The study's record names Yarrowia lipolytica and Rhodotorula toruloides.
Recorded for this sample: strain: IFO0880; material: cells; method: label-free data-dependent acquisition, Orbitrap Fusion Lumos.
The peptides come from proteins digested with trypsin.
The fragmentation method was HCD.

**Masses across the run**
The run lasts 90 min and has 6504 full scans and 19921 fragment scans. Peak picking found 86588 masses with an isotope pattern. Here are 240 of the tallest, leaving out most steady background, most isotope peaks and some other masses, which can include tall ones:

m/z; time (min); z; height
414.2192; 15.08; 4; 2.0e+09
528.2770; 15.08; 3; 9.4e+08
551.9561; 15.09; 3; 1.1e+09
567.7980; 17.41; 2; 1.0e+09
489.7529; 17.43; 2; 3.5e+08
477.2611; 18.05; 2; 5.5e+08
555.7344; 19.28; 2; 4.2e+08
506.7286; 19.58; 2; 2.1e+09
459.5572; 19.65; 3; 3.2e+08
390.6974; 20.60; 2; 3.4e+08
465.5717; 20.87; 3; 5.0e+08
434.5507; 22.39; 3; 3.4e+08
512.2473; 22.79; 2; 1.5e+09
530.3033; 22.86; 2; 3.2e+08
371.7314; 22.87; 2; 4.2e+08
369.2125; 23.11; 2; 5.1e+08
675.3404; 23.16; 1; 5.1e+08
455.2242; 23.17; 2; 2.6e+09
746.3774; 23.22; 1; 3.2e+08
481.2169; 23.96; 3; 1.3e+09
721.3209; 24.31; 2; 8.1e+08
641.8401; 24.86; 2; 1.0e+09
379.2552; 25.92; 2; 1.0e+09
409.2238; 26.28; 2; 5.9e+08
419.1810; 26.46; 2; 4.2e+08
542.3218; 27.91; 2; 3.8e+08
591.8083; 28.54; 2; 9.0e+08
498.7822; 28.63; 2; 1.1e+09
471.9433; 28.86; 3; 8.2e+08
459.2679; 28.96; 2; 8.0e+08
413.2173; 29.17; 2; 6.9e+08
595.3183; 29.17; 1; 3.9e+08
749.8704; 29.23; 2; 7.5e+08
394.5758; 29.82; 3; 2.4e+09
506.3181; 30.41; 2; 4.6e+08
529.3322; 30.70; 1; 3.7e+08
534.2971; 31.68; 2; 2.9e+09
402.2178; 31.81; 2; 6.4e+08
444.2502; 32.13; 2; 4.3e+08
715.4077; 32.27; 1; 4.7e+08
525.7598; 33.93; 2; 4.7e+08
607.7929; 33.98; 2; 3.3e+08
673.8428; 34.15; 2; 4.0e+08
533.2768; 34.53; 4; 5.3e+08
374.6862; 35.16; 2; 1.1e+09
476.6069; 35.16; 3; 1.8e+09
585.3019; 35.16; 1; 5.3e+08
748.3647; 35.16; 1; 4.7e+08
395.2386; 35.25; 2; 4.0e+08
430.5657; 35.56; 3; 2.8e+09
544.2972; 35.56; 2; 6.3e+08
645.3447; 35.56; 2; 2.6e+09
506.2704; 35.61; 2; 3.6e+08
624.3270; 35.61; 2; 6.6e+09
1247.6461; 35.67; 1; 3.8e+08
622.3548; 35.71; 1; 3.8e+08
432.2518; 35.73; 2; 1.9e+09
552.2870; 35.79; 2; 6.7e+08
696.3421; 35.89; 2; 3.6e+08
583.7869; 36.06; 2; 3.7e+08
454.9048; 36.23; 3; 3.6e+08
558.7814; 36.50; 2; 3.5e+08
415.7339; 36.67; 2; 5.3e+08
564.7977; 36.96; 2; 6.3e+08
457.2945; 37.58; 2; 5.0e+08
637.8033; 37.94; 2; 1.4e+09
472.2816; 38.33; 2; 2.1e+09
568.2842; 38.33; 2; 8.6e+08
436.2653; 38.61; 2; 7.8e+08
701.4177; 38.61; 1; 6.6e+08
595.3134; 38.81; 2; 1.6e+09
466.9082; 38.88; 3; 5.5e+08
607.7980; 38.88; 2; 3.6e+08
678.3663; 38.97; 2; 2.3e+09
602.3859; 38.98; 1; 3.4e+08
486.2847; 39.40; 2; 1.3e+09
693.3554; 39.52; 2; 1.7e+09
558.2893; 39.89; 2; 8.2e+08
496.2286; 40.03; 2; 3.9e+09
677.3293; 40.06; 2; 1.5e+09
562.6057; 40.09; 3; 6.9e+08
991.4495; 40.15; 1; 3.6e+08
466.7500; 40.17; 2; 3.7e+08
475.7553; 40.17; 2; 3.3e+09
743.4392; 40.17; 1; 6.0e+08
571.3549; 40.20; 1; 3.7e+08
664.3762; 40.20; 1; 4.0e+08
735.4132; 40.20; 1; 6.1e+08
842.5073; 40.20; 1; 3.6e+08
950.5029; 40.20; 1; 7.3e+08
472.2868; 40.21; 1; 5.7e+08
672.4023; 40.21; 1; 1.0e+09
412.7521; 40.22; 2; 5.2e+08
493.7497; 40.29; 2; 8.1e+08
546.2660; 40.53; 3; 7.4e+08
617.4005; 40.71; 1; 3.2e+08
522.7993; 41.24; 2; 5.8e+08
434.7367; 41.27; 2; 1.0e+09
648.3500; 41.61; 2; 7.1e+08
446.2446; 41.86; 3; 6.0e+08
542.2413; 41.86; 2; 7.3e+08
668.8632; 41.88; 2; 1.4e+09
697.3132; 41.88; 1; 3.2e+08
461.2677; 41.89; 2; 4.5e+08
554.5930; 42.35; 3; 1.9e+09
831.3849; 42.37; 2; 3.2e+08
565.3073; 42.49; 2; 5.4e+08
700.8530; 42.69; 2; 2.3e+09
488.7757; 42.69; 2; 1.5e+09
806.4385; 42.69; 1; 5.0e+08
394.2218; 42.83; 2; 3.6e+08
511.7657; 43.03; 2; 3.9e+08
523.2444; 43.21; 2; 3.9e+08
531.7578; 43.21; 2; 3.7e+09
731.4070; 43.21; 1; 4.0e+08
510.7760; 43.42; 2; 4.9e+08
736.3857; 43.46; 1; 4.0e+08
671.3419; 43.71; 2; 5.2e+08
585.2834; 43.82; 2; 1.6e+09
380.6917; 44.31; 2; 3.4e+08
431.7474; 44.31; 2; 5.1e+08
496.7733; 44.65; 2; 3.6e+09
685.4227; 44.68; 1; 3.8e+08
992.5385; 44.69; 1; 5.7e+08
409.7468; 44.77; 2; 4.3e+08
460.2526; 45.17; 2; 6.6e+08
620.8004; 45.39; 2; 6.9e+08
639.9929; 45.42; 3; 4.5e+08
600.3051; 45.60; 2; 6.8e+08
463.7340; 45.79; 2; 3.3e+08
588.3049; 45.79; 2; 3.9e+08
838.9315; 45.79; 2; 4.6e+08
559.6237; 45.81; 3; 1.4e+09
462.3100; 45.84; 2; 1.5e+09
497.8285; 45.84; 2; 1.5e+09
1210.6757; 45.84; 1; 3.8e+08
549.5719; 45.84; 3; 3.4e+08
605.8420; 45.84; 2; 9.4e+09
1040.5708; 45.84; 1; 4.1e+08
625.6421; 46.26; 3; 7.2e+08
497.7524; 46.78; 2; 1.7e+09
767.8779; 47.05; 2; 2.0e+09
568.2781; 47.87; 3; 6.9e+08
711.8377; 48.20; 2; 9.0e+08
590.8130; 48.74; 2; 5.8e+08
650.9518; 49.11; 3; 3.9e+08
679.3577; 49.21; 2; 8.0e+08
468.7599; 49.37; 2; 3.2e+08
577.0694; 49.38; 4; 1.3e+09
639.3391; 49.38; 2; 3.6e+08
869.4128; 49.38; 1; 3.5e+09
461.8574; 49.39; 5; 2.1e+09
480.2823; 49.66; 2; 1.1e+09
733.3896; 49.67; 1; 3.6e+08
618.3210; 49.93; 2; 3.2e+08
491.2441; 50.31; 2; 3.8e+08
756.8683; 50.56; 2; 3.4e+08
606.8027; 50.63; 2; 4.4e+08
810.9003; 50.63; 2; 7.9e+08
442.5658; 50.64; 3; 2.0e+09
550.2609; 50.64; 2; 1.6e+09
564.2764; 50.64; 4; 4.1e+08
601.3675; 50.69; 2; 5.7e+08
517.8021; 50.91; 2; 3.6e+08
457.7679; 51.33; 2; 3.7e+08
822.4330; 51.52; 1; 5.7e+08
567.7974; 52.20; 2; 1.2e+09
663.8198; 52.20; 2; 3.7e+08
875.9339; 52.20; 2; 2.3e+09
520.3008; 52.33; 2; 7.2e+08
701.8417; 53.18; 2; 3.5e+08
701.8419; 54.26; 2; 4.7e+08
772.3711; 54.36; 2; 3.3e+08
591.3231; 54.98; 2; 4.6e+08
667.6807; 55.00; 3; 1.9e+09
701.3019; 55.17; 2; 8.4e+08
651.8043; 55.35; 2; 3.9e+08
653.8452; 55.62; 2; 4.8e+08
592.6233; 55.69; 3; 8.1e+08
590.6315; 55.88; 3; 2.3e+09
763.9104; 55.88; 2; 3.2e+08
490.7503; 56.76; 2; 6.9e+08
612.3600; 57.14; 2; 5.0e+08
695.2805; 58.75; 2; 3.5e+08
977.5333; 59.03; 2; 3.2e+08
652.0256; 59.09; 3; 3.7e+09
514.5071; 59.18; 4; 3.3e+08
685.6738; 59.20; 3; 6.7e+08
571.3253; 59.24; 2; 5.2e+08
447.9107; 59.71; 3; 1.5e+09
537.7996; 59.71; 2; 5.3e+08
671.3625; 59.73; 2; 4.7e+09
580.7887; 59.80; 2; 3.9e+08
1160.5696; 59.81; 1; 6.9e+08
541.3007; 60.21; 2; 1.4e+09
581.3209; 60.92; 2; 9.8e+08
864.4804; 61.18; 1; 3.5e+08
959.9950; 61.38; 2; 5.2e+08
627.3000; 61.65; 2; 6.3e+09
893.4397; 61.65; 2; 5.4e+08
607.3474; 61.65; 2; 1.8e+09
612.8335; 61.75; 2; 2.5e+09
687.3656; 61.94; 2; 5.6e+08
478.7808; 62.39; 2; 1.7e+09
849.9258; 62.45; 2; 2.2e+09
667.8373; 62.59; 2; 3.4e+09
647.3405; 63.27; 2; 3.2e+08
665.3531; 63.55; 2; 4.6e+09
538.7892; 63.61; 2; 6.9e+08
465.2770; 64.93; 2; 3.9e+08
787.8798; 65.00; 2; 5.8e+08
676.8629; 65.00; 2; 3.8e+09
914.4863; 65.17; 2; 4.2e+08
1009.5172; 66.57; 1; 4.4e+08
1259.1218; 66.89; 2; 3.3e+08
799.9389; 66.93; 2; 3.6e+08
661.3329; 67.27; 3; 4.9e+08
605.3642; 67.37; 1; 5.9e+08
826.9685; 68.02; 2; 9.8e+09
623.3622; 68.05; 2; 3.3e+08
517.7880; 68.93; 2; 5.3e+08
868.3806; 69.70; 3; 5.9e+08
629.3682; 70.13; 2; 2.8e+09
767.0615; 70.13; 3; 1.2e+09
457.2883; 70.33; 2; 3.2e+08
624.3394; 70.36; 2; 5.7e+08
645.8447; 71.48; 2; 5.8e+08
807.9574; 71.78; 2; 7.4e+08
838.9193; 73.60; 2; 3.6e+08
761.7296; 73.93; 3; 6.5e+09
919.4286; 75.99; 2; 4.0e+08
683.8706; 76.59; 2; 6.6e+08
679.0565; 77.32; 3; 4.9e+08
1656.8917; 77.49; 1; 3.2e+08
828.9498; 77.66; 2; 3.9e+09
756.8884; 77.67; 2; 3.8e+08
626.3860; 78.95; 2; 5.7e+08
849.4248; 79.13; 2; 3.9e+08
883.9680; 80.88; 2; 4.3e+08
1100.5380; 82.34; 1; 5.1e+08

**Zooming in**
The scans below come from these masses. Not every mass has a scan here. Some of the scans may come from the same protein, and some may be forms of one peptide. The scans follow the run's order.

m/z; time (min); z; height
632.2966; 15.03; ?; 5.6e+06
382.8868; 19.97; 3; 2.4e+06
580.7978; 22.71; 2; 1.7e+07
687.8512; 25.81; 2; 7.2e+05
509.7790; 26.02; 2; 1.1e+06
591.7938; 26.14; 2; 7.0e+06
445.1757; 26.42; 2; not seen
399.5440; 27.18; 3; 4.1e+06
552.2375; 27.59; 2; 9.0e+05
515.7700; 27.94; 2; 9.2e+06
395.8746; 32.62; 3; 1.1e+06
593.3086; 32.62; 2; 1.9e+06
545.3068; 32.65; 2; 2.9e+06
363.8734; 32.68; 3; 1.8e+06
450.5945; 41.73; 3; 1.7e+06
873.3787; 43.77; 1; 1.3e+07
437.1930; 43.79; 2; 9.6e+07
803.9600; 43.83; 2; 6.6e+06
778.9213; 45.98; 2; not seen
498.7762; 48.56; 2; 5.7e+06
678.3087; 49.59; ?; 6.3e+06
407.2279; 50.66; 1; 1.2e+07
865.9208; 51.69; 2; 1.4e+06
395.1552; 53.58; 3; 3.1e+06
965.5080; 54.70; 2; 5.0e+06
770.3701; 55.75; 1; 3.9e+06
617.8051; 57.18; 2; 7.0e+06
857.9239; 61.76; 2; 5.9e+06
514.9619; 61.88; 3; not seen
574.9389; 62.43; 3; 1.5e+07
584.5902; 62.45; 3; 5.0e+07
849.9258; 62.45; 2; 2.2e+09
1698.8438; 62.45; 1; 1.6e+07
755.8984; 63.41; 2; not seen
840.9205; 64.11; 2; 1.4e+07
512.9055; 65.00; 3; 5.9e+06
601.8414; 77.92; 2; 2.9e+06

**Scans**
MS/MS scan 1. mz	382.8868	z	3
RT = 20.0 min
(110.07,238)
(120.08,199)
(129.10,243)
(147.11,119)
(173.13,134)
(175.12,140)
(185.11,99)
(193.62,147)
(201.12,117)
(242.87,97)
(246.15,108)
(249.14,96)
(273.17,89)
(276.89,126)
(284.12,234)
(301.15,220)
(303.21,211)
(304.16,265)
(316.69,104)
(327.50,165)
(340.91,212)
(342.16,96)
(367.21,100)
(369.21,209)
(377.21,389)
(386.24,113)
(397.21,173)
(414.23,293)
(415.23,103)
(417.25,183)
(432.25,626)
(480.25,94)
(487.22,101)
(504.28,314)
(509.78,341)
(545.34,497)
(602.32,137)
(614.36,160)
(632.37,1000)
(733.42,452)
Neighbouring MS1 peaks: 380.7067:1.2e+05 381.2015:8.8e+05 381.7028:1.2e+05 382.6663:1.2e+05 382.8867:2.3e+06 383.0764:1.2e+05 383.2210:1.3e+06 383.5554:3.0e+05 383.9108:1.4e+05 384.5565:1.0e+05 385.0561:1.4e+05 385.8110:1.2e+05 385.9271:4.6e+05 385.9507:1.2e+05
Candidate peptides:
#1 KGDITSLERK	0.99
From: Large ribosomal subunit protein mL46 (FGENESH: predicted gene_4.191, A0A0K3C9W5)
Ion assignments: 129.10: y1-H2O | 147.11: y1 | 173.13: internal-SL-CO | 201.12: internal-SL | 249.14: b5-H2O++ | 273.17: y4++ | 284.12: b3-NH3 | 301.15: b3 | 303.21: y2 | 316.69: y5++ | 367.21: y6++ | 377.21: p-NH3+++ | 386.24: a4 | 397.21: b4-NH3 | 414.23: b4 | 415.23: y3-NH3 | 432.25: y3 | 509.78: y9++ | 545.34: y4 | 602.32: b6 | 614.36: y5-H2O | 632.37: y5 | 733.42: y6

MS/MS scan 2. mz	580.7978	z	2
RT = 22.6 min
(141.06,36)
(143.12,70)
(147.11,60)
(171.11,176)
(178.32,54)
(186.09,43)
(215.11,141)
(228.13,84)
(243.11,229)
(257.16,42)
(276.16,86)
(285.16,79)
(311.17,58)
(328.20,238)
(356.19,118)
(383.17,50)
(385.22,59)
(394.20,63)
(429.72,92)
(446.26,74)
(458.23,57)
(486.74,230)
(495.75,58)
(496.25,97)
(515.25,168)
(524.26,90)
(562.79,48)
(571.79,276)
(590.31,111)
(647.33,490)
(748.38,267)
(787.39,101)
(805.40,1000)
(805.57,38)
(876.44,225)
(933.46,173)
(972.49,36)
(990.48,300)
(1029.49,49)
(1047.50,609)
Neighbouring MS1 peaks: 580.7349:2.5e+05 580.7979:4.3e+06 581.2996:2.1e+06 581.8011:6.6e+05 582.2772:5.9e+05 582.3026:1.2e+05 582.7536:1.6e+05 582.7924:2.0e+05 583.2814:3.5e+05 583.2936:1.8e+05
Candidate peptides:
#1 LGGGAGTGGSGLEK	0.99
From: Calcineurin subunit B (Rt10032_c07g3053, A0A511KGI5)
Ion assignments: 143.12: a2 | 147.11: y1 | 171.11: b2 | 186.09: internal-GGA | 228.13: b3 | 243.11: internal-GGGA | 257.16: a4 | 276.16: y2 | 285.16: b4 | 328.20: a5 | 356.19: b5 | 394.20: y9-H2O++ | 429.72: y10-H2O++ | 446.26: y4 | 458.23: y11-H2O++ | 486.74: y12-H2O++ | 495.75: y12++ | 496.25: b7-H2O | 515.25: y13-H2O++ | 524.26: y13++ | 571.79: p-H2O++ | 590.31: y6 | 647.33: y7 | 748.38: y8 | 787.39: y9-H2O | 805.40: y9 | 876.44: y10 | 933.46: y11 | 990.48: y12 | 1029.49: y13-H2O | 1047.50: y13

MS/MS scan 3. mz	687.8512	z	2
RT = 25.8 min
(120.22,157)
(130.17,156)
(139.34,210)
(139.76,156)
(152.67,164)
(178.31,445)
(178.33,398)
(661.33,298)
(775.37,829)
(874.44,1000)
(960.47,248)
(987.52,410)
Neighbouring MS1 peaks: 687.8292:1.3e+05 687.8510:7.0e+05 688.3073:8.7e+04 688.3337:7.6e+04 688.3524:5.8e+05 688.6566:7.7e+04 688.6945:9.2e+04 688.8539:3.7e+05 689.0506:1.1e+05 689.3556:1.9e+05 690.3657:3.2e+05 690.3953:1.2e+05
Candidate peptides:
#1 ASTQLVNGTAQER	0.90
From: RNA polymerase II transcription factor SIII (Elongin) subunit A-domain containing protein (AAT19DRAFT_10124, A0A2S9ZZS4)
Ion assignments: 661.33: y6 | 775.37: y7 | 874.44: y8 | 987.52: y9

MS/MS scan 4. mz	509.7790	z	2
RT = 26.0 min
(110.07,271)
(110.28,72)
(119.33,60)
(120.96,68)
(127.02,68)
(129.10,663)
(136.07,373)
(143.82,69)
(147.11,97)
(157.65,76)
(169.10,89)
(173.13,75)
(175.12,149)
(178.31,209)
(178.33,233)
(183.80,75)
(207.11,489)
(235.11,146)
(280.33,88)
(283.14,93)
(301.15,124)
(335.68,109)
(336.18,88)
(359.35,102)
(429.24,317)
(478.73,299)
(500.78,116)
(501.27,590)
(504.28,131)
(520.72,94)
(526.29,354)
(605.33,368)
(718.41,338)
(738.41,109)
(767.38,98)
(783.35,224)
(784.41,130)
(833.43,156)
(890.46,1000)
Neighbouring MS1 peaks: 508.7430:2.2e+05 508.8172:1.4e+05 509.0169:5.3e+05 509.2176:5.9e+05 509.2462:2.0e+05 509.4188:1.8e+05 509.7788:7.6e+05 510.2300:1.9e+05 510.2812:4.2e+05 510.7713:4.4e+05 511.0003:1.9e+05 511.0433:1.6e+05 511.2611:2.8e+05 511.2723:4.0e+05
Against scan 1, this peptide measures about 128.10 Da lighter. The peaks in common include that scan's b3. Moved by the same mass: that scan's y2 to 175.12 (y1 here), y5 to 504.28 (y4 here), y6 to 605.33 (y5 here).
Candidate peptides:
#1 KGDITSLER	0.99
From: Large ribosomal subunit protein mL46 (FGENESH: predicted gene_4.191, A0A0K3C9W5)
Ion assignments: 169.10: b2-NH3 | 175.12: y1 | 283.14: b3-H2O | 301.15: b3 | 500.78: p-H2O++ | 501.27: p-NH3++ | 504.28: y4 | 605.33: y5 | 718.41: y6 | 833.43: y7 | 890.46: y8

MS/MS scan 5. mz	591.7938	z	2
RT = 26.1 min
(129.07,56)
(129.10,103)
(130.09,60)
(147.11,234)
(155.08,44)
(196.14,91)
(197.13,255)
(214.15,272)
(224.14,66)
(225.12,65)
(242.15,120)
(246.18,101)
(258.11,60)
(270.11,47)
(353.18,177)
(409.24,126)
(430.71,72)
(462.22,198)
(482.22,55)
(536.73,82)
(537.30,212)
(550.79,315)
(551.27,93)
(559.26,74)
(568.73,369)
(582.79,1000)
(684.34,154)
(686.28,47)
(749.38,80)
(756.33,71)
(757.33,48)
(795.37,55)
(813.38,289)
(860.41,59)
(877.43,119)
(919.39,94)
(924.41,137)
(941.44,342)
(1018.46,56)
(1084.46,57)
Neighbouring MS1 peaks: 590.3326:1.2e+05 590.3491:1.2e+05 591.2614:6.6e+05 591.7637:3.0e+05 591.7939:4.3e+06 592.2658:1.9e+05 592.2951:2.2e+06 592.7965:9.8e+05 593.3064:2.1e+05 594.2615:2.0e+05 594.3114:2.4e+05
Candidate peptides:
#1 QIQEM[+15.9949]GAYVK	0.99
From: Eukaryotic translation initiation factor 2 subunit alpha (Rt10032_c07g3332, A0A511KHB3)
Ion assignments: 129.07: internal-GA | 129.10: y1-H2O | 130.09: y1-NH3 | 147.11: y1 | 214.15: a2 | 224.14: b2-H2O | 225.12: b2-NH3 | 242.15: b2 | 246.18: y2 | 258.11: internal-QE | 353.18: b3-NH3 | 409.24: y3 | 462.22: y8-H2O++ | 482.22: b4-NH3 | 537.30: y5 | 582.79: p-H2O++ | 684.34: y6 | 686.28: b6-NH3 | 749.38: y7-CH4SO | 756.33: b7-H2O | 757.33: b7-NH3 | 795.37: y7-H2O | 813.38: y7 | 877.43: y8-CH4SO | 919.39: b8-H2O | 924.41: y8-NH3 | 941.44: y8 | 1018.46: b9-H2O

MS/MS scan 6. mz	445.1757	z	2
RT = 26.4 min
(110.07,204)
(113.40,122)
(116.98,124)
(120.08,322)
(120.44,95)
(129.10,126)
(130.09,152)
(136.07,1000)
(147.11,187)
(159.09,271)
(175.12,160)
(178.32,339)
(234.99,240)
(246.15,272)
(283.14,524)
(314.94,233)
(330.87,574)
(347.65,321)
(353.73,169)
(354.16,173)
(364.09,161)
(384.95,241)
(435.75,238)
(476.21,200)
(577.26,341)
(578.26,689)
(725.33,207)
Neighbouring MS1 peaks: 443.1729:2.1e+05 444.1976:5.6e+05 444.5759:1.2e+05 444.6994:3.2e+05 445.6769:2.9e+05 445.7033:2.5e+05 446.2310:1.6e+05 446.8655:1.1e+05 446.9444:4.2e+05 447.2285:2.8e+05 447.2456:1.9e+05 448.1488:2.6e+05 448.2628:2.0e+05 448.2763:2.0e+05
Candidate peptides: no reliable match

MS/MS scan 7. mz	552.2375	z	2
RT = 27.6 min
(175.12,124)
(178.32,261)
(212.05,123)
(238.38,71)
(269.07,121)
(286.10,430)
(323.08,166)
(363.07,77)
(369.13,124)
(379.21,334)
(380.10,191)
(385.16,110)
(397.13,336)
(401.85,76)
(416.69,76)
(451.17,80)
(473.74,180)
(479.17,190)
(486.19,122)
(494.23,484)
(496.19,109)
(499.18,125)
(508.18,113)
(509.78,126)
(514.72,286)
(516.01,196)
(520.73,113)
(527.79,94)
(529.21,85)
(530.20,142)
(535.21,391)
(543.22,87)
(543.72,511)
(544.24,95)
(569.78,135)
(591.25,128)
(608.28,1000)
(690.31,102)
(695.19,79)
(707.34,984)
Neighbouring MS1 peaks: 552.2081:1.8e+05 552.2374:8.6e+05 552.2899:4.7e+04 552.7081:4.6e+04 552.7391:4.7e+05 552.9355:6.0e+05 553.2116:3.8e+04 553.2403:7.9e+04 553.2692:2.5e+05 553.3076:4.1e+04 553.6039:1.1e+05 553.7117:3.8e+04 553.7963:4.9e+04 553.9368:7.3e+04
Candidate peptides: unknown

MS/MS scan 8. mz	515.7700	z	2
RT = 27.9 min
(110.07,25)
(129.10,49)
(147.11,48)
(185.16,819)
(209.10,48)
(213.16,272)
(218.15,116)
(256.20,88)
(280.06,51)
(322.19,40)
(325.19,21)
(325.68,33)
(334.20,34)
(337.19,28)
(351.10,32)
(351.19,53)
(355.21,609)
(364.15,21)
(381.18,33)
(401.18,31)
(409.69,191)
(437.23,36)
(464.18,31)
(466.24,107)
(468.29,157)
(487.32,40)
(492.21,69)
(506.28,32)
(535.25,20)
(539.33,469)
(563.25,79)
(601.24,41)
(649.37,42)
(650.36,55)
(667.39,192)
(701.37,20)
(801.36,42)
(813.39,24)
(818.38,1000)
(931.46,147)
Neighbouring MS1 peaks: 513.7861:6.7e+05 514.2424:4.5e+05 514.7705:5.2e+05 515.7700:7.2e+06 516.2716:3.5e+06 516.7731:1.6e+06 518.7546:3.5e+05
Candidate peptides:
#1 VIC[+47.9847]QAIHAK	0.90
From: BY PROTMAP: gi|472580900|gb|EMS18667.1| Usp (Universal stress protein) family protein [Rhodosporidium toruloides NP11] gi|647403454|emb|CDR49568.1| RHTO0S28e00628g1_1 [Rhodosporidium toruloides] (FGENESH: predicted gene_5.236, A0A0K3CE70)
Ion assignments: 110.07: immonium H | 129.10: y1-H2O | 147.11: y1 | 185.16: a2 | 209.10: internal-HA | 213.16: b2 | 218.15: y2 | 280.06: internal-C[+47.9847]Q | 322.19: internal-AIH | 325.68: y6-NH3++ | 334.20: y6++ | 337.19: y3-H2O | 351.10: internal-C[+47.9847]QA | 355.21: y3 | 364.15: b3 | 401.18: y7-NH3++ | 409.69: y7++ | 464.18: internal-IC[+47.9847]QA | 466.24: y8++ | 468.29: y4 | 492.21: b4 | 535.25: a5 | 539.33: y5 | 563.25: b5 | 650.36: y6-NH3 | 667.39: y6 | 801.36: y7-NH3 | 813.39: b7 | 818.38: y7 | 931.46: y8

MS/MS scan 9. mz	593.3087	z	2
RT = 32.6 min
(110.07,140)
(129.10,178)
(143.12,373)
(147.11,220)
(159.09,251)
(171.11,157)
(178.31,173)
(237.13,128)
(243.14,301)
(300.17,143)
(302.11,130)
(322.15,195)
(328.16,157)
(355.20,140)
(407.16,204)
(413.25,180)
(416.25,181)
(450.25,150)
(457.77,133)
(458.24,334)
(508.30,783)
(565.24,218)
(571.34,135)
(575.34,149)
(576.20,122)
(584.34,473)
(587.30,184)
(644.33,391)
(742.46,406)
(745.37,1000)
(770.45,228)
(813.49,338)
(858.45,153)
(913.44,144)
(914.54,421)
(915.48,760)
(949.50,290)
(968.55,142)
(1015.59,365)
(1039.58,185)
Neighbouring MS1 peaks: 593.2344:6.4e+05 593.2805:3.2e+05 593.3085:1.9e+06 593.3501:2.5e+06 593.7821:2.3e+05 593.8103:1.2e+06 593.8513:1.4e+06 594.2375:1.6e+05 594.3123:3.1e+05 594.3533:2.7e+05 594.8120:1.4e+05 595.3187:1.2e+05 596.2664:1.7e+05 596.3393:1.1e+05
Candidate peptides:
#1 GGGVGITGHGAFR	0.99
From: 3-hydroxyisobutyryl-CoA hydrolase (FGENESH: predicted gene_7.106, A0A0K3CH59)
Ion assignments: 110.07: immonium H | 300.17: a5 | 328.16: b5 | 450.25: y4 | 458.24: y9++ | 587.30: y5 | 644.33: y6 | 745.37: y7 | 858.45: y8 | 915.48: y9

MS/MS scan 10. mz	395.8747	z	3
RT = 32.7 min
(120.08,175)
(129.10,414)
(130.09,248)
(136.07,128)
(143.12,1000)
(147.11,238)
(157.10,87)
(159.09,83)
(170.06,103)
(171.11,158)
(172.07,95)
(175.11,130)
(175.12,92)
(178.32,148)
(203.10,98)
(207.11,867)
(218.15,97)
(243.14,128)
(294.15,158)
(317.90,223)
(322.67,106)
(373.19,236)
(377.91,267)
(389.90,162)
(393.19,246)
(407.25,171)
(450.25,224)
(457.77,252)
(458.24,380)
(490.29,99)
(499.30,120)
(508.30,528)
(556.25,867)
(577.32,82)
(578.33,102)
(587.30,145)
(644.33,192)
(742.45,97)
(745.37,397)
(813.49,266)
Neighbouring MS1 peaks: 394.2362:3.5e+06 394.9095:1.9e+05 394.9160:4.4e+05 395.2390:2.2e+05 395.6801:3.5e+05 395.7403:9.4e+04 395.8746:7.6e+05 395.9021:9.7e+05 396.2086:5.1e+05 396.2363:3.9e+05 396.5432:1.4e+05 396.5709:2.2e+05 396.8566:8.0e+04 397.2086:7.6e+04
Same neutral mass as scan 9, at another charge and at about the same time. Shared peaks include scan 9's y4, y5, y6, y7 and y9++.
Candidate peptides:
#1 GGGVGITGHGAFR	0.99
From: 3-hydroxyisobutyryl-CoA hydrolase (FGENESH: predicted gene_7.106, A0A0K3CH59)
Ion assignments: 120.08: immonium F | 172.07: b3 | 175.12: y1 | 294.15: y5++ | 322.67: y6++ | 373.19: y7++ | 450.25: y4 | 458.24: y9++ | 587.30: y5 | 644.33: y6 | 745.37: y7

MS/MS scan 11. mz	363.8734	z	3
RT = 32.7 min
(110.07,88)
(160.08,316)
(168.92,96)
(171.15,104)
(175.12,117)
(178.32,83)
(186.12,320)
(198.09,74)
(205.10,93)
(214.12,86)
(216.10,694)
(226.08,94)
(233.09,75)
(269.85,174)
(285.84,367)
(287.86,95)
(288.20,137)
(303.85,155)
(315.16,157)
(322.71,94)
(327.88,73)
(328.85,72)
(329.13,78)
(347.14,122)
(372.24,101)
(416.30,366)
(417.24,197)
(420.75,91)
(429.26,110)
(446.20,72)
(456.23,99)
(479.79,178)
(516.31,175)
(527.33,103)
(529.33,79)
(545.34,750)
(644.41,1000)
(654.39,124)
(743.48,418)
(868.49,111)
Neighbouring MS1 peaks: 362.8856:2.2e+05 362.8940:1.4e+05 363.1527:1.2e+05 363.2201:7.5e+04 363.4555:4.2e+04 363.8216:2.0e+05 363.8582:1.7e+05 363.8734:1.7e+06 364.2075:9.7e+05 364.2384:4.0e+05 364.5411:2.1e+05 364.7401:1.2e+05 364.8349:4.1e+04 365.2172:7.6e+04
Candidate peptides:
#1 MTNVVELRK	0.99
From: RHTO0S10e06392g1_1 (RHTO0S_10e06392g, A0A061B727)
Ion assignments: 186.12: internal-NV-CO | 198.09: internal-TN-H2O | 205.10: a2 | 214.12: internal-NV | 216.10: internal-TN | 233.09: b2 | 315.16: internal-TNV | 322.71: y5++ | 329.13: b3-H2O | 347.14: b3 | 372.24: y6++ | 416.30: y3 | 420.75: y7-NH3++ | 429.26: y7++ | 446.20: b4 | 479.79: y8++ | 527.33: y4-H2O | 545.34: y4 | 644.41: y5 | 743.48: y6

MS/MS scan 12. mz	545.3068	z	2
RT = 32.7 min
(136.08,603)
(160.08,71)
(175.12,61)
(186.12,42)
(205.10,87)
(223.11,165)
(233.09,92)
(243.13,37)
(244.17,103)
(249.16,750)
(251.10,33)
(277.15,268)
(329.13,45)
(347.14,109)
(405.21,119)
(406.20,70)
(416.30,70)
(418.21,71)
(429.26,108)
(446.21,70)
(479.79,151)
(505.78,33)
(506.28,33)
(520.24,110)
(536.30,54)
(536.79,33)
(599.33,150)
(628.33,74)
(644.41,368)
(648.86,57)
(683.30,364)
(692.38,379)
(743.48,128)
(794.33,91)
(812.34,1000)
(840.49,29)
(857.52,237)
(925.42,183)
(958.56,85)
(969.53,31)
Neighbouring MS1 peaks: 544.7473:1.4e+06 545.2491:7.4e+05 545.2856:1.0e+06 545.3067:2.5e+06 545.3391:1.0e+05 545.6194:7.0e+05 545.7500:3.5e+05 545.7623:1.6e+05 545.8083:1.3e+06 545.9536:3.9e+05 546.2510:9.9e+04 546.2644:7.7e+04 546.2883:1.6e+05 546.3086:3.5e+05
Same neutral mass as scan 11, at another charge and at about the same time. Shared peaks include scan 11's b2, b3, b4, y3, y5, y6, y7++ and y8++.
Candidate peptides:
#1 MTNVVELRK	0.99
From: RHTO0S10e06392g1_1 (RHTO0S_10e06392g, A0A061B727)
Ion assignments: 205.10: a2 | 233.09: b2 | 329.13: b3-H2O | 347.14: b3 | 416.30: y3 | 418.21: a4 | 429.26: y7++ | 446.21: b4 | 479.79: y8++ | 536.30: p-H2O++ | 536.79: p-NH3++ | 644.41: y5 | 743.48: y6 | 840.49: y7-NH3 | 857.52: y7 | 958.56: y8

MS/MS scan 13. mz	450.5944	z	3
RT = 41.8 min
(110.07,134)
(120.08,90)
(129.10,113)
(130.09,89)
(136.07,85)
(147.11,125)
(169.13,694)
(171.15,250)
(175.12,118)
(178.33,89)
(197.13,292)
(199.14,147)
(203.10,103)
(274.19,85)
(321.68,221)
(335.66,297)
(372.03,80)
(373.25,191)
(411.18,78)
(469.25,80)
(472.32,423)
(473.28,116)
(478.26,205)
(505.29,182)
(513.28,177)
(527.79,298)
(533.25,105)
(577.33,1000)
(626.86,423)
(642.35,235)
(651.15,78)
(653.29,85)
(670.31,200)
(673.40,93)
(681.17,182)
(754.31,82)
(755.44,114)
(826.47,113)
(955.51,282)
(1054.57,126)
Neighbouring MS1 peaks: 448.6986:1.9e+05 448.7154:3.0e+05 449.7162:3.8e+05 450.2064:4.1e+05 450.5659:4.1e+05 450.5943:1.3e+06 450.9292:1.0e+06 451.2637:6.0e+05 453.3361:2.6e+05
Candidate peptides:
#1 PVVVEALHAMRK	0.99
From: 3-hydroxyisobutyryl-CoA hydrolase (FGENESH: predicted gene_7.106, A0A0K3CH59)
Ion assignments: 110.07: immonium H | 129.10: y1-H2O | 130.09: y1-NH3 | 147.11: y1 | 169.13: a2 | 171.15: internal-VV-CO | 197.13: b2 | 199.14: internal-VV | 321.68: y5++ | 469.25: y8-H2O++ | 478.26: y8++ | 505.29: y4 | 527.79: y9++ | 577.33: y10++ | 626.86: y11++ | 642.35: y5 | 755.44: y6 | 826.47: y7 | 955.51: y8 | 1054.57: y9

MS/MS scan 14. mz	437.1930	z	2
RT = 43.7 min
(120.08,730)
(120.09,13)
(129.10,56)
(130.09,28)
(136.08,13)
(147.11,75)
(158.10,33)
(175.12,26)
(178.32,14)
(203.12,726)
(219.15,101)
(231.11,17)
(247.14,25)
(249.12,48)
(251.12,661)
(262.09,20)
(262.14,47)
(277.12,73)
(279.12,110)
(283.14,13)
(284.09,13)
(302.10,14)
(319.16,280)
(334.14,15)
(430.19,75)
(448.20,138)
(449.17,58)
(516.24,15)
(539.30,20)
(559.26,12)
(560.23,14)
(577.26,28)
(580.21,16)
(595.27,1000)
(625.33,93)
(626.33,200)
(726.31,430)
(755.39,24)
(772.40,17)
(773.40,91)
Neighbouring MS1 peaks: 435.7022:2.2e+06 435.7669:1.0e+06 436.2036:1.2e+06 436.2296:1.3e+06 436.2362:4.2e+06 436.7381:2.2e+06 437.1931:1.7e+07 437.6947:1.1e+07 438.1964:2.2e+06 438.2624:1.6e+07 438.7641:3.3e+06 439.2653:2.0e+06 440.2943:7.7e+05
Candidate peptides:
#1 FMFEGDK	0.99
From: RHTO0S01e06172g1_1 (RHTO0S_01e06172g, A0A061ADX9)
Ion assignments: 120.08: immonium F | 129.10: y1-H2O | 130.09: y1-NH3 | 147.11: y1 | 249.12: internal-FE-CO | 251.12: a2 | 262.14: y2 | 277.12: internal-FE | 279.12: b2 | 284.09: internal-EGD-H2O | 302.10: internal-EGD | 319.16: y3 | 334.14: internal-FEG | 430.19: y4-H2O | 448.20: y4 | 449.17: internal-FEGD | 577.26: y5-H2O | 595.27: y5 | 726.31: y6

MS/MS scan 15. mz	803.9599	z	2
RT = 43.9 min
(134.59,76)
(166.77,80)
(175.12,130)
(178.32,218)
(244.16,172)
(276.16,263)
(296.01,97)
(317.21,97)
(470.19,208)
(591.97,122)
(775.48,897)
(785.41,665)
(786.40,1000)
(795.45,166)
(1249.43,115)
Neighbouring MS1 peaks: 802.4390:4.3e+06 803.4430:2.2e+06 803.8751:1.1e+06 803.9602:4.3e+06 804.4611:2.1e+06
Candidate peptides: unidentified

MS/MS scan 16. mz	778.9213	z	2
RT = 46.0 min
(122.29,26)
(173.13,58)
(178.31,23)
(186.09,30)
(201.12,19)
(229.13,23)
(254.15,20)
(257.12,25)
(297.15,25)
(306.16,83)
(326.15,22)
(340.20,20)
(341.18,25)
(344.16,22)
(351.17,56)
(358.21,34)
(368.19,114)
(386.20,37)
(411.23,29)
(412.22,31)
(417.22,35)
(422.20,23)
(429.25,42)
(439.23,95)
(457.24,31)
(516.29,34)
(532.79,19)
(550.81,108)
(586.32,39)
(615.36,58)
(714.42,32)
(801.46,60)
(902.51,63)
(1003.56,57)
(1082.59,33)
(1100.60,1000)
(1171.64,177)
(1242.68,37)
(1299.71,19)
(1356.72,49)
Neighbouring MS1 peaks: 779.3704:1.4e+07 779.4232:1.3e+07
Candidate peptides:
#1 SLGGAAPTTSVVVNGAR	0.99
From: START domain-containing protein (AAT19DRAFT_12206, A0A2T0AFL1)
Ion assignments: 173.13: a2 | 186.09: internal-GGA | 201.12: b2 | 229.13: y2-NH3 | 257.12: internal-GGAA | 297.15: b4-H2O | 341.18: internal-AAPT | 358.21: a5 | 368.19: b5-H2O | 386.20: b5 | 417.22: y4 | 429.25: a6 | 439.23: b6-H2O | 457.24: b6 | 516.29: y5 | 550.81: y11++ | 586.32: y12++ | 615.36: y6 | 714.42: y7 | 801.46: y8 | 902.51: y9 | 1003.56: y10 | 1082.59: y11-H2O | 1100.60: y11 | 1171.64: y12 | 1242.68: y13 | 1299.71: y14 | 1356.72: y15

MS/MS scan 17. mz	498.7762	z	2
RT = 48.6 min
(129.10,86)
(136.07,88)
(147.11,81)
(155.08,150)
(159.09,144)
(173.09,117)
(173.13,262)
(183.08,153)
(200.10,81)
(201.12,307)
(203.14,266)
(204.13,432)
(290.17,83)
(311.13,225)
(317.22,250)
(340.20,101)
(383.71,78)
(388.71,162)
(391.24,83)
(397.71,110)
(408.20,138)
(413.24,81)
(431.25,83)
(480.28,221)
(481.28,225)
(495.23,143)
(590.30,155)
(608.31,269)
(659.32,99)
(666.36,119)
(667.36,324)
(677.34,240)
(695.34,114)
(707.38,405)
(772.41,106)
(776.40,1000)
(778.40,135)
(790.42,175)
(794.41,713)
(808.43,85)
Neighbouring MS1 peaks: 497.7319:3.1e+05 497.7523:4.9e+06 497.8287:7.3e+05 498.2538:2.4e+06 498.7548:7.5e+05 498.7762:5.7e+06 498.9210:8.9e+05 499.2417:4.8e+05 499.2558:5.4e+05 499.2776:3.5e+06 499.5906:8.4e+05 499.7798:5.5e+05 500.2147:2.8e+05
Candidate peptides:
#1 AQHASLVSLA	0.99
From: Calcineurin subunit B (Rt10032_c07g3053, A0A511KGI5)
Ion assignments: 173.13: internal-SL-CO | 183.08: b2-NH3 | 200.10: b2 | 201.12: internal-SL | 203.14: y2 | 290.17: y3 | 388.71: b8-H2O++ | 397.71: b8++ | 408.20: b4 | 495.23: b5 | 590.30: b6-H2O | 608.31: b6 | 707.38: b7 | 776.40: b8-H2O | 794.41: b8

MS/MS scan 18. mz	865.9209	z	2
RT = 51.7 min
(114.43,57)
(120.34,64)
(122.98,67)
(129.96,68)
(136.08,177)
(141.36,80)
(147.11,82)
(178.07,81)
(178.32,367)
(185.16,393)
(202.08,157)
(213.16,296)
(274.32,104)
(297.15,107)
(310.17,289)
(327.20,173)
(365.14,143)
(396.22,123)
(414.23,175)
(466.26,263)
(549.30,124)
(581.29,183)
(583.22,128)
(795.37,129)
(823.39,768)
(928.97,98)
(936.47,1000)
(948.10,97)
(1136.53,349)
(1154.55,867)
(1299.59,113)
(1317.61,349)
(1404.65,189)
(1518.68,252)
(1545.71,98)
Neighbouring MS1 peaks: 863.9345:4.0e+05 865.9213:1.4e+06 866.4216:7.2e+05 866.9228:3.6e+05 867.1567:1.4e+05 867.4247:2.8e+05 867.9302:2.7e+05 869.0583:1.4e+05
Candidate peptides:
#1 VLNSYW[+31.9898]INQDGVYK	0.90
From: Ribosomal protein L15 (Rt10032_c01g0088, A0A511K6U7)
Ion assignments: 136.08: immonium Y | 147.11: y1 | 185.16: a2 | 202.08: internal-NS | 213.16: b2 | 310.17: y2 | 327.20: b3 | 365.14: internal-NSY | 396.22: b4-H2O | 414.23: b4 | 466.26: y4 | 581.29: y5 | 795.37: b6 | 823.39: y7 | 936.47: y8 | 1136.53: y9-H2O | 1154.55: y9 | 1299.59: y10-H2O | 1317.61: y10 | 1404.65: y11 | 1518.68: y12

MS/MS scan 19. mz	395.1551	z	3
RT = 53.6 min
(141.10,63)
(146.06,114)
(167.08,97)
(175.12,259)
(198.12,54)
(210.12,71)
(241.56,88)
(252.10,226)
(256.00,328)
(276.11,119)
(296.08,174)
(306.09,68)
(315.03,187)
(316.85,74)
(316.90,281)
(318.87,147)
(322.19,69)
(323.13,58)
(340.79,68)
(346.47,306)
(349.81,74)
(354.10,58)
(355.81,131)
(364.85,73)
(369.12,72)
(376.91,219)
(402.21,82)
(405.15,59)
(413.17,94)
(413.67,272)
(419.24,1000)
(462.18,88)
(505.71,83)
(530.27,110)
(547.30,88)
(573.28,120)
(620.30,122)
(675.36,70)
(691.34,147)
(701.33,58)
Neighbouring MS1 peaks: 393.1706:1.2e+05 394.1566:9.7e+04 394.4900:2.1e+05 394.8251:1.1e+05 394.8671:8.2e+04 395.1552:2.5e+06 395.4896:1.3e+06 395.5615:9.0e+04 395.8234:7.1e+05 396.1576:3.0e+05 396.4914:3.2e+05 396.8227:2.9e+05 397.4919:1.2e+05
Candidate peptides: not identified

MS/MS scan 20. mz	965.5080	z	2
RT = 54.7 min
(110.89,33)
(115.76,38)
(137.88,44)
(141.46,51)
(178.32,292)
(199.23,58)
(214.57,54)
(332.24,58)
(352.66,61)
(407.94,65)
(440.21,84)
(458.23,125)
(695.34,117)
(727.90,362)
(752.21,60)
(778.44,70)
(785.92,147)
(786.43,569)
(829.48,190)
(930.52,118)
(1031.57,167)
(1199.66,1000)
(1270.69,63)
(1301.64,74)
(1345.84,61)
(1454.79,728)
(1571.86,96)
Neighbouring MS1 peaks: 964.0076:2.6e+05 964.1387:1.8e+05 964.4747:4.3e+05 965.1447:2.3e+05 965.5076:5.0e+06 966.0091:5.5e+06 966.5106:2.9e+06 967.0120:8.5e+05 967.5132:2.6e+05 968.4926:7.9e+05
Candidate peptides:
#1 LSSSTPSAPATTPTETLIR	0.90
From: BY PROTMAP: gi|472588705|gb|EMS26177.1| Cohesin loading factor [Rhodosporidium toruloides NP11] gi|647396495|emb|CDR38754.1| RHTO0S03e12904g1_1 [Rhodosporidium toruloides] (FGENESH: predicted gene_17.14, A0A0K3CS24)
Ion assignments: 458.23: b5-H2O | 727.90: y14++ | 829.48: y7 | 930.52: y8 | 1031.57: y9 | 1199.66: y11 | 1270.69: y12 | 1454.79: y14

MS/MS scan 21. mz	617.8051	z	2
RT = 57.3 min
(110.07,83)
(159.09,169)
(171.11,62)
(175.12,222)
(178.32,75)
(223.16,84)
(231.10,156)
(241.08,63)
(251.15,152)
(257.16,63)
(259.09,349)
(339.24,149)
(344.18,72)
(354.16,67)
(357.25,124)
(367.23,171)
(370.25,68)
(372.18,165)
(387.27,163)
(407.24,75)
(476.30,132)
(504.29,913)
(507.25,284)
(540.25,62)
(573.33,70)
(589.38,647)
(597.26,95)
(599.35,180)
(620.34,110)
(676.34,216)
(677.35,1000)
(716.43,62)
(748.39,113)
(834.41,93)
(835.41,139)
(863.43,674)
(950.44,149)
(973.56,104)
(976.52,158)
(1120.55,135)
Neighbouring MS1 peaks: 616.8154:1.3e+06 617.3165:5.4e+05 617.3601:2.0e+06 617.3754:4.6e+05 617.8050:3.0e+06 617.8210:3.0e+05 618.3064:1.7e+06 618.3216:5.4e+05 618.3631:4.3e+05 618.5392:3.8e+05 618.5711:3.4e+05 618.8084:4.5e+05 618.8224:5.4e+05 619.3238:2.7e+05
Candidate peptides:
#1 EELWGLSGTSR	0.99
From: WD40-repeat-containing domain protein (AAT19DRAFT_14871, A0A2T0A943)
Ion assignments: 159.09: immonium W | 171.11: internal-GL | 175.12: y1 | 231.10: a2 | 241.08: b2-H2O | 259.09: b2 | 344.18: a3 | 354.16: b3-H2O | 372.18: b3 | 507.25: y5 | 597.26: b5-H2O | 620.34: y6 | 677.35: y7 | 863.43: y8 | 976.52: y9

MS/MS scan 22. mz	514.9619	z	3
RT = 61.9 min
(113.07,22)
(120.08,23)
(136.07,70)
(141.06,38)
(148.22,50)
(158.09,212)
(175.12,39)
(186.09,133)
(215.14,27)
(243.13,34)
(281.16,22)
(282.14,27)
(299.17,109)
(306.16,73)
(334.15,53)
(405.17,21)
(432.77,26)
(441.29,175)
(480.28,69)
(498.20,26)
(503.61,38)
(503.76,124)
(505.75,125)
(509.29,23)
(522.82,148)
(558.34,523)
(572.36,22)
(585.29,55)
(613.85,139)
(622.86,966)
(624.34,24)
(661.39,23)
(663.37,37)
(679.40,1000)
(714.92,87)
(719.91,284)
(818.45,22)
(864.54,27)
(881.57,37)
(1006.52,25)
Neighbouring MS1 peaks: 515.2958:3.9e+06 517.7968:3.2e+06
Candidate peptides:
#1 NALEAYPLVGAIRR	0.99
From: 3-hydroxyisobutyryl-CoA hydrolase (FGENESH: predicted gene_7.106, A0A0K3CH59)
Ion assignments: 136.07: immonium Y | 158.09: a2 | 175.12: y1 | 186.09: b2 | 215.14: internal-LE-CO | 243.13: internal-LE | 281.16: b3-H2O | 282.14: b3-NH3 | 299.17: b3 | 432.77: y8-NH3++ | 441.29: y8++ | 509.29: p-NH3+++ | 522.82: y9++ | 558.34: y10++ | 572.36: y5 | 613.85: y11-H2O++ | 622.86: y11++ | 679.40: y12++ | 714.92: y13++ | 864.54: y8-NH3 | 881.57: y8

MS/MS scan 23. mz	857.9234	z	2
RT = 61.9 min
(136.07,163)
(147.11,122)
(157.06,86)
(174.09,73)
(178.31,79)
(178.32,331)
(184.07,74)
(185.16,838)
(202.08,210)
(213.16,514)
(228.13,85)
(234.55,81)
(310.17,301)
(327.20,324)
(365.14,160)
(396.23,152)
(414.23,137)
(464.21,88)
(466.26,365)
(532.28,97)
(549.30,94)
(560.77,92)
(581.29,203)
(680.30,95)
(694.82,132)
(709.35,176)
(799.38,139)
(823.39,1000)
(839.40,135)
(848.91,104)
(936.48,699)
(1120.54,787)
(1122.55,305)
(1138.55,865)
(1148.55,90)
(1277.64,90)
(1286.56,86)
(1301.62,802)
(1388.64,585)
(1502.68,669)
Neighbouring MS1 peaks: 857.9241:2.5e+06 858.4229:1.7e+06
Compared with scan 18, the neutral mass is about 15.99 Da lighter. The peaks in common include that scan's b3, b4, y1, y2, y4, y5, y7 and y8. Moved by the same mass: that scan's y9 to 1138.55, y10 to 1301.62, y11 to 1388.64, y12 to 1502.68.
Candidate peptides:
#1 VLNSYW[+15.9949]INQDGVYK	0.75
From: Ribosomal protein L15 (Rt10032_c01g0088, A0A511K6U7), if the peptide is right
Ion assignments: 136.07: immonium Y | 147.11: y1 | 174.09: internal-NS-CO | 185.16: a2 | 202.08: internal-NS | 213.16: b2 | 228.13: internal-LN | 310.17: y2 | 327.20: b3 | 365.14: internal-NSY | 396.23: b4-H2O | 414.23: b4 | 466.26: y4 | 560.77: y9-H2O++ | 581.29: y5 | 694.82: y11++ | 709.35: y6 | 799.38: y13-H2O++ | 823.39: y7 | 848.91: p-H2O++ | 936.48: y8 | 1120.54: y9-H2O | 1138.55: y9 | 1301.62: y10 | 1388.64: y11 | 1502.68: y12

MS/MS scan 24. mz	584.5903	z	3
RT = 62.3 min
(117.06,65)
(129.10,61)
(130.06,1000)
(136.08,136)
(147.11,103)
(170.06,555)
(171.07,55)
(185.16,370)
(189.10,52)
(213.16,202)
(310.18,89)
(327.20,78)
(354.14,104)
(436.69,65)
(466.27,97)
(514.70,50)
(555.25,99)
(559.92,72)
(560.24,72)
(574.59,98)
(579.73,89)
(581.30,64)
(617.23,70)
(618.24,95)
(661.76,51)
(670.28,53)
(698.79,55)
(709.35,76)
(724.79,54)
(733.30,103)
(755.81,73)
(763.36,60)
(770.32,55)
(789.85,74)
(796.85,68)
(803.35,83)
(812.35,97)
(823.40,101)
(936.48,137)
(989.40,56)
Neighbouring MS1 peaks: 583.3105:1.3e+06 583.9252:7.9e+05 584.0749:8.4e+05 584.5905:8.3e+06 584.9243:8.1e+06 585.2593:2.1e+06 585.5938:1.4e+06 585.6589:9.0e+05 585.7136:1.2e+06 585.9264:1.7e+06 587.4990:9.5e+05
Candidate peptides: not identified

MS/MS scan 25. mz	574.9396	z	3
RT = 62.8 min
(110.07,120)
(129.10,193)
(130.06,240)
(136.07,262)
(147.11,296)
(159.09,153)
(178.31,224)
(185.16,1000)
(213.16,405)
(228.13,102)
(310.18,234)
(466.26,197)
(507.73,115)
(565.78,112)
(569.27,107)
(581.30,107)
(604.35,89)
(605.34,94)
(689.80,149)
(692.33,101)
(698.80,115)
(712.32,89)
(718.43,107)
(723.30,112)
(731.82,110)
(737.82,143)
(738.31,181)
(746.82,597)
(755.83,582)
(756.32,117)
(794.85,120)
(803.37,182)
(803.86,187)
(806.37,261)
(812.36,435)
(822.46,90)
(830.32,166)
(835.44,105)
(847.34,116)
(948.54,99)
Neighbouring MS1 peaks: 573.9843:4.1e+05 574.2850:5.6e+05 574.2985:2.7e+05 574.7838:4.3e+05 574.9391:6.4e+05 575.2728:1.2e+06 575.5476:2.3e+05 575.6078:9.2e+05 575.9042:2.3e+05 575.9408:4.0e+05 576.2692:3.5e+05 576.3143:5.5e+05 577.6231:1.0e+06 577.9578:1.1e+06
Against scan 18, this peptide measures about 8.03 Da lighter. The peaks in common include that scan's b2, y1, y2 and y4.
Candidate peptides:
#1 VLNSYWINQDGVYK plus an aluminium ion in place of three protons (+23.958 Da), site not determined	0.90
From: Ribosomal protein L15 (Rt10032_c01g0088, A0A511K6U7)
Ion assignments: 129.10: y1-H2O | 136.07: immonium Y | 147.11: y1 | 159.09: immonium W | 185.16: a2 | 213.16: b2 | 228.13: internal-LN | 310.18: y2 | 466.26: y4 | 569.27: p-NH3+++ | 689.80: y11-H2O++ | 698.80: y11++ | 746.82: y12-H2O++ | 755.83: y12++ | 803.37: y13-H2O++ | 803.86: y13-NH3++ | 812.36: y13++ | 830.32: y7-NH3 | 847.34: y7

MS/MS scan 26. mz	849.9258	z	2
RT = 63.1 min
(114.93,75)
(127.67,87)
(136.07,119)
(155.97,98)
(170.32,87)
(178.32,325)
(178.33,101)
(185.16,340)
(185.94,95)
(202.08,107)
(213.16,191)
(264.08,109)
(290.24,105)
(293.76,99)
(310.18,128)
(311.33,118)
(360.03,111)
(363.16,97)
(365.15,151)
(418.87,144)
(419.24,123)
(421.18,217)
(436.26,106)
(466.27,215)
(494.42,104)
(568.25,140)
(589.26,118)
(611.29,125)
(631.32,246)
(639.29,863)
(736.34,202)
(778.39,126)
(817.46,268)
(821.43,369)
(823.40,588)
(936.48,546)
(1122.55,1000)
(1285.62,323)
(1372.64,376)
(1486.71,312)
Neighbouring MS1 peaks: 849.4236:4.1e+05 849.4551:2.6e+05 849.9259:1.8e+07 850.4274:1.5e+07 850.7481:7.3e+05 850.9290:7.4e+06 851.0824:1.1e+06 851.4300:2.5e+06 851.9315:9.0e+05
Relative to scan 25, this peptide measures about 23.96 Da lighter. Recurring here: scan 25's b2, y2 and y4. Moved by the same mass: scan 25's y7 to 823.40.
Candidate peptides:
#1 VLNSYWINQDGVYK	0.99
From: Ribosomal protein L15 (Rt10032_c01g0088, A0A511K6U7)
Ion assignments: 136.07: immonium Y | 185.16: a2 | 213.16: b2 | 310.18: y2 | 365.15: internal-NSY | 466.27: y4 | 823.40: y7 | 936.48: y8 | 1122.55: y9 | 1285.62: y10 | 1372.64: y11 | 1486.71: y12

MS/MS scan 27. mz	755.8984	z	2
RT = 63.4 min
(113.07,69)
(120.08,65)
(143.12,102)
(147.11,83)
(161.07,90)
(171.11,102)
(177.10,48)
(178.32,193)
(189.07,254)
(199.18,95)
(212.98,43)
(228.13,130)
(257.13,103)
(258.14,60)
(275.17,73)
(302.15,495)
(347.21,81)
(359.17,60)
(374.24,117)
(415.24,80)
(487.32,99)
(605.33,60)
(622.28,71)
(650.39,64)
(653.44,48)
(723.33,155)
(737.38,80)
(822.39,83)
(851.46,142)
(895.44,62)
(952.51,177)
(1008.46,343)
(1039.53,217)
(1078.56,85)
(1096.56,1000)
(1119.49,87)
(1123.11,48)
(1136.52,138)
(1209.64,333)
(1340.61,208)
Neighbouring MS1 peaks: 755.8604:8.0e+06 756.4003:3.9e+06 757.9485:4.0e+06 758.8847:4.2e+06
Candidate peptides:
#1 GMLLGSTSNYLVQK	0.99
From: BY PROTMAP: gi|472580900|gb|EMS18667.1| Usp (Universal stress protein) family protein [Rhodosporidium toruloides NP11] gi|647403454|emb|CDR49568.1| RHTO0S28e00628g1_1 [Rhodosporidium toruloides] (FGENESH: predicted gene_5.236, A0A0K3CE70)
Ion assignments: 143.12: internal-LG-CO | 147.11: y1 | 161.07: a2 | 171.11: internal-LG | 189.07: b2 | 228.13: internal-VQ | 258.14: y2-NH3 | 275.17: y2 | 302.15: b3 | 374.24: y3 | 415.24: b4 | 487.32: y4 | 605.33: y11++ | 650.39: y5 | 851.46: y7 | 952.51: y8 | 1039.53: y9 | 1078.56: y10-H2O | 1096.56: y10 | 1209.64: y11

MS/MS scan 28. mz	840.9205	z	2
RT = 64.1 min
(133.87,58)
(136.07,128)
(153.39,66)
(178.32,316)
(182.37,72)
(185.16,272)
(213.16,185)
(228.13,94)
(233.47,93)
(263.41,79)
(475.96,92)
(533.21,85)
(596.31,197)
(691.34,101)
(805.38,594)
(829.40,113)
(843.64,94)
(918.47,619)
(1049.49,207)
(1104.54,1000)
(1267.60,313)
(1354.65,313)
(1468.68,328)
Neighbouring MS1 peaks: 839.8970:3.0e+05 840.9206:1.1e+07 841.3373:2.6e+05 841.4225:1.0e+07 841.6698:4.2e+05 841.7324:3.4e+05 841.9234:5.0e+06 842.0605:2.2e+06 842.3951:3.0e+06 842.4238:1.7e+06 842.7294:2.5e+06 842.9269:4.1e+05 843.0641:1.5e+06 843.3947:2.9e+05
Compared with scan 26, the neutral mass is about 18.01 Da lighter. The peaks in common include that scan's b2. Shifted by that mass: scan 26's y7 to 805.38, y8 to 918.47, y9 to 1104.54, y10 to 1267.60, y11 to 1354.65.
Candidate peptides:
#1 VLNSYWINQD[-18.0106]GVYK	0.80
From: Ribosomal protein L15 (Rt10032_c01g0088, A0A511K6U7), if the peptide is right
Ion assignments: 136.07: immonium Y | 185.16: a2 | 213.16: b2 | 228.13: internal-LN | 691.34: y6 | 805.38: y7 | 918.47: y8 | 1104.54: y9 | 1267.60: y10 | 1354.65: y11 | 1468.68: y12

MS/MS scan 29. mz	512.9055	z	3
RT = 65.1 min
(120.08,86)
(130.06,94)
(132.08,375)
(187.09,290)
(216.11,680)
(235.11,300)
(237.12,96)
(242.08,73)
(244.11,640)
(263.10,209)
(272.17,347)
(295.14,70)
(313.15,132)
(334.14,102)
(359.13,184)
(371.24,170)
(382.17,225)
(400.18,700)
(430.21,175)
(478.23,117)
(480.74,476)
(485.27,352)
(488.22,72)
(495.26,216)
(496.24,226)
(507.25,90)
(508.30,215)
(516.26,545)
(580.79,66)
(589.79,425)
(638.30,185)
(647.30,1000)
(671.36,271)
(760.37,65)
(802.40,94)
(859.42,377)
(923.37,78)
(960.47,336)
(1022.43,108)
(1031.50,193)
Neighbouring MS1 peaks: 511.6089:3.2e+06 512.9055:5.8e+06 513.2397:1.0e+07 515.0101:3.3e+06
Candidate peptides:
#1 GWDFATGMYHVPR	0.99
From: Uncharacterized protein (FGENESH: predicted gene_9.29, A0A0K3CJJ2)
Ion assignments: 120.08: immonium F | 216.11: a2 | 235.11: internal-DF-CO | 244.11: b2 | 263.10: internal-DF | 272.17: y2 | 334.14: internal-DFA | 359.13: b3 | 371.24: y3 | 430.21: y7++ | 480.74: y8++ | 507.25: y9-H2O++ | 508.30: y4 | 516.26: y9++ | 580.79: y10-H2O++ | 589.79: y10++ | 638.30: y11-H2O++ | 647.30: y11++ | 671.36: y5 | 802.40: y6 | 859.42: y7 | 960.47: y8 | 1031.50: y9

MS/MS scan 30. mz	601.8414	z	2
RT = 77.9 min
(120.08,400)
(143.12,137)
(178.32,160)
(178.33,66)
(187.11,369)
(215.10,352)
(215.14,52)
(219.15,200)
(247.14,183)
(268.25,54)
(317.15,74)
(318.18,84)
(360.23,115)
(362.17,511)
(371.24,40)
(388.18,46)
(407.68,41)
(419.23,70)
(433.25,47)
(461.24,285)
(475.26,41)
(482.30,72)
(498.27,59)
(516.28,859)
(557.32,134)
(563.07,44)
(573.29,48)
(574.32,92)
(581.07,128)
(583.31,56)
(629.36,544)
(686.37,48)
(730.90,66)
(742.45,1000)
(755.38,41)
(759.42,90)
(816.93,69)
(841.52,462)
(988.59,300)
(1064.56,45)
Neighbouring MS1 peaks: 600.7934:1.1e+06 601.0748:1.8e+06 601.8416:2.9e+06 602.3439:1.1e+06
Candidate peptides:
#1 DVFVLLPTGGGK	0.99
From: DNA 3'-5' helicase (FGENESH: predicted gene_14.2, A0A0K3CTP2)
Ion assignments: 120.08: immonium F | 187.11: a2 | 215.10: b2 | 219.15: internal-VF-CO | 247.14: internal-VF | 318.18: y4 | 360.23: internal-FVL | 362.17: b3 | 419.23: y5 | 433.25: a4 | 461.24: b4 | 498.27: y6-H2O | 516.28: y6 | 574.32: b5 | 629.36: y7 | 742.45: y8 | 841.52: y9 | 988.59: y10

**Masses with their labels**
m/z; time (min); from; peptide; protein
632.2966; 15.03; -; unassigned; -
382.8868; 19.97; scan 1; KGDITSLERK; Large ribosomal subunit protein mL46 (A0A0K3C9W5)
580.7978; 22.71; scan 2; LGGGAGTGGSGLEK; Calcineurin subunit B (A0A511KGI5)
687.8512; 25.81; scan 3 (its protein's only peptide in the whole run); ASTQLVNGTAQER; RNA polymerase II transcription factor SIII (Elongin) subunit A-domain containing protein (A0A2S9ZZS4) (rests on one peptide)
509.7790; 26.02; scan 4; KGDITSLER; Large ribosomal subunit protein mL46 (A0A0K3C9W5)
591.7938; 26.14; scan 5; QIQEM[+15.9949]GAYVK; Eukaryotic translation initiation factor 2 subunit alpha (A0A511KHB3)
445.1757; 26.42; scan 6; unassigned; -
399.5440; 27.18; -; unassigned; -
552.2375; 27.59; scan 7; unassigned; -
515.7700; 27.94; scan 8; VIC[+47.9847]QAIHAK; BY PROTMAP: gi|472580900|gb|EMS18667.1| Usp (Universal stress protein) family protein [Rhodosporidium toruloides NP11] gi|647403454|emb|CDR49568.1| RHTO0S28e00628g1_1 [Rhodosporidium toruloides] (A0A0K3CE70)
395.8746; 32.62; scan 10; GGGVGITGHGAFR; 3-hydroxyisobutyryl-CoA hydrolase (A0A0K3CH59)
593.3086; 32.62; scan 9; GGGVGITGHGAFR; 3-hydroxyisobutyryl-CoA hydrolase (A0A0K3CH59)
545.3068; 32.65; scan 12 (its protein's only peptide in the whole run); MTNVVELRK; RHTO0S10e06392g1_1 (A0A061B727) (rests on one peptide)
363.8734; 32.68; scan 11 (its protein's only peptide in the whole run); MTNVVELRK; RHTO0S10e06392g1_1 (A0A061B727) (rests on one peptide)
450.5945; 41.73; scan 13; PVVVEALHAMRK; 3-hydroxyisobutyryl-CoA hydrolase (A0A0K3CH59)
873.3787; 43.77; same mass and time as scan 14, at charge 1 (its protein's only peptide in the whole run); FMFEGDK; RHTO0S01e06172g1_1 (A0A061ADX9) (rests on one peptide)
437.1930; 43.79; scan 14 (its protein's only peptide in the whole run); FMFEGDK; RHTO0S01e06172g1_1 (A0A061ADX9) (rests on one peptide)
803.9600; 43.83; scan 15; unassigned; -
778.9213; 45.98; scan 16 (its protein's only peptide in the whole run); SLGGAAPTTSVVVNGAR; START domain-containing protein (A0A2T0AFL1) (rests on one peptide)
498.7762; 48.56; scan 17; AQHASLVSLA; Calcineurin subunit B (A0A511KGI5)
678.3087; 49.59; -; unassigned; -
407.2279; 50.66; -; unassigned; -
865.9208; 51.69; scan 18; VLNSYW[+31.9898]INQDGVYK; Ribosomal protein L15 (A0A511K6U7)
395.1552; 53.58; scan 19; unassigned; -
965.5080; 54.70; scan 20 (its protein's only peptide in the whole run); LSSSTPSAPATTPTETLIR; BY PROTMAP: gi|472588705|gb|EMS26177.1| Cohesin loading factor [Rhodosporidium toruloides NP11] gi|647396495|emb|CDR38754.1| RHTO0S03e12904g1_1 [Rhodosporidium toruloides] (A0A0K3CS24) (rests on one peptide)
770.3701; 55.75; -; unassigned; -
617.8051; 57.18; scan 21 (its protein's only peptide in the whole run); EELWGLSGTSR; WD40-repeat-containing domain protein (A0A2T0A943) (rests on one peptide)
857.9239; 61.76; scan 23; VLNSYW[+15.9949]INQDGVYK (uncertain); Ribosomal protein L15 (A0A511K6U7), if the peptide is right
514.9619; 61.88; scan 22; NALEAYPLVGAIRR; 3-hydroxyisobutyryl-CoA hydrolase (A0A0K3CH59)
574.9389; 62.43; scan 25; VLNSYWINQDGVYK and an aluminium ion in place of three protons (+23.958 Da), position not fixed by the fragments; Ribosomal protein L15 (A0A511K6U7)
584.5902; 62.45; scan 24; unassigned; -
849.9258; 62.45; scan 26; VLNSYWINQDGVYK; Ribosomal protein L15 (A0A511K6U7)
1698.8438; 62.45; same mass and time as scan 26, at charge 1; VLNSYWINQDGVYK; Ribosomal protein L15 (A0A511K6U7)
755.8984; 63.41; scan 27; GMLLGSTSNYLVQK; BY PROTMAP: gi|472580900|gb|EMS18667.1| Usp (Universal stress protein) family protein [Rhodosporidium toruloides NP11] gi|647403454|emb|CDR49568.1| RHTO0S28e00628g1_1 [Rhodosporidium toruloides] (A0A0K3CE70)
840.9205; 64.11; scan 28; VLNSYWINQD[-18.0106]GVYK (uncertain); Ribosomal protein L15 (A0A511K6U7), if the peptide is right
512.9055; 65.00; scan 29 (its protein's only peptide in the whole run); GWDFATGMYHVPR; Uncharacterized protein (A0A0K3CJJ2) (rests on one peptide)
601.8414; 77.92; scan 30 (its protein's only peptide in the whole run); DVFVLLPTGGGK; DNA 3'-5' helicase (A0A0K3CTP2) (rests on one peptide)

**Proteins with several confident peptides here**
- Scans 1 and 4: 2 peptides of Large ribosomal subunit protein mL46 (FGENESH: predicted gene_4.191, A0A0K3C9W5). These scans cover residues 155-164 of its 294 residues.
- Scans 2 and 17: 2 peptides of Calcineurin subunit B (Rt10032_c07g3053, A0A511KGI5). These scans cover residues 525-534 and 568-581 of its 589 residues.
- Scans 8 and 27: 2 peptides of BY PROTMAP: gi|472580900|gb|EMS18667.1| Usp (Universal stress protein) family protein [Rhodosporidium toruloides NP11] gi|647403454|emb|CDR49568.1| RHTO0S28e00628g1_1 [Rhodosporidium toruloides] (FGENESH: predicted gene_5.236, A0A0K3CE70). These scans cover residues 326-334 and 364-377 of its 464 residues.
- Scans 9, 10, 13 and 22: 3 peptides of 3-hydroxyisobutyryl-CoA hydrolase (FGENESH: predicted gene_7.106, A0A0K3CH59). These scans cover residues 53-64, 162-174 and 274-287 of its 541 residues.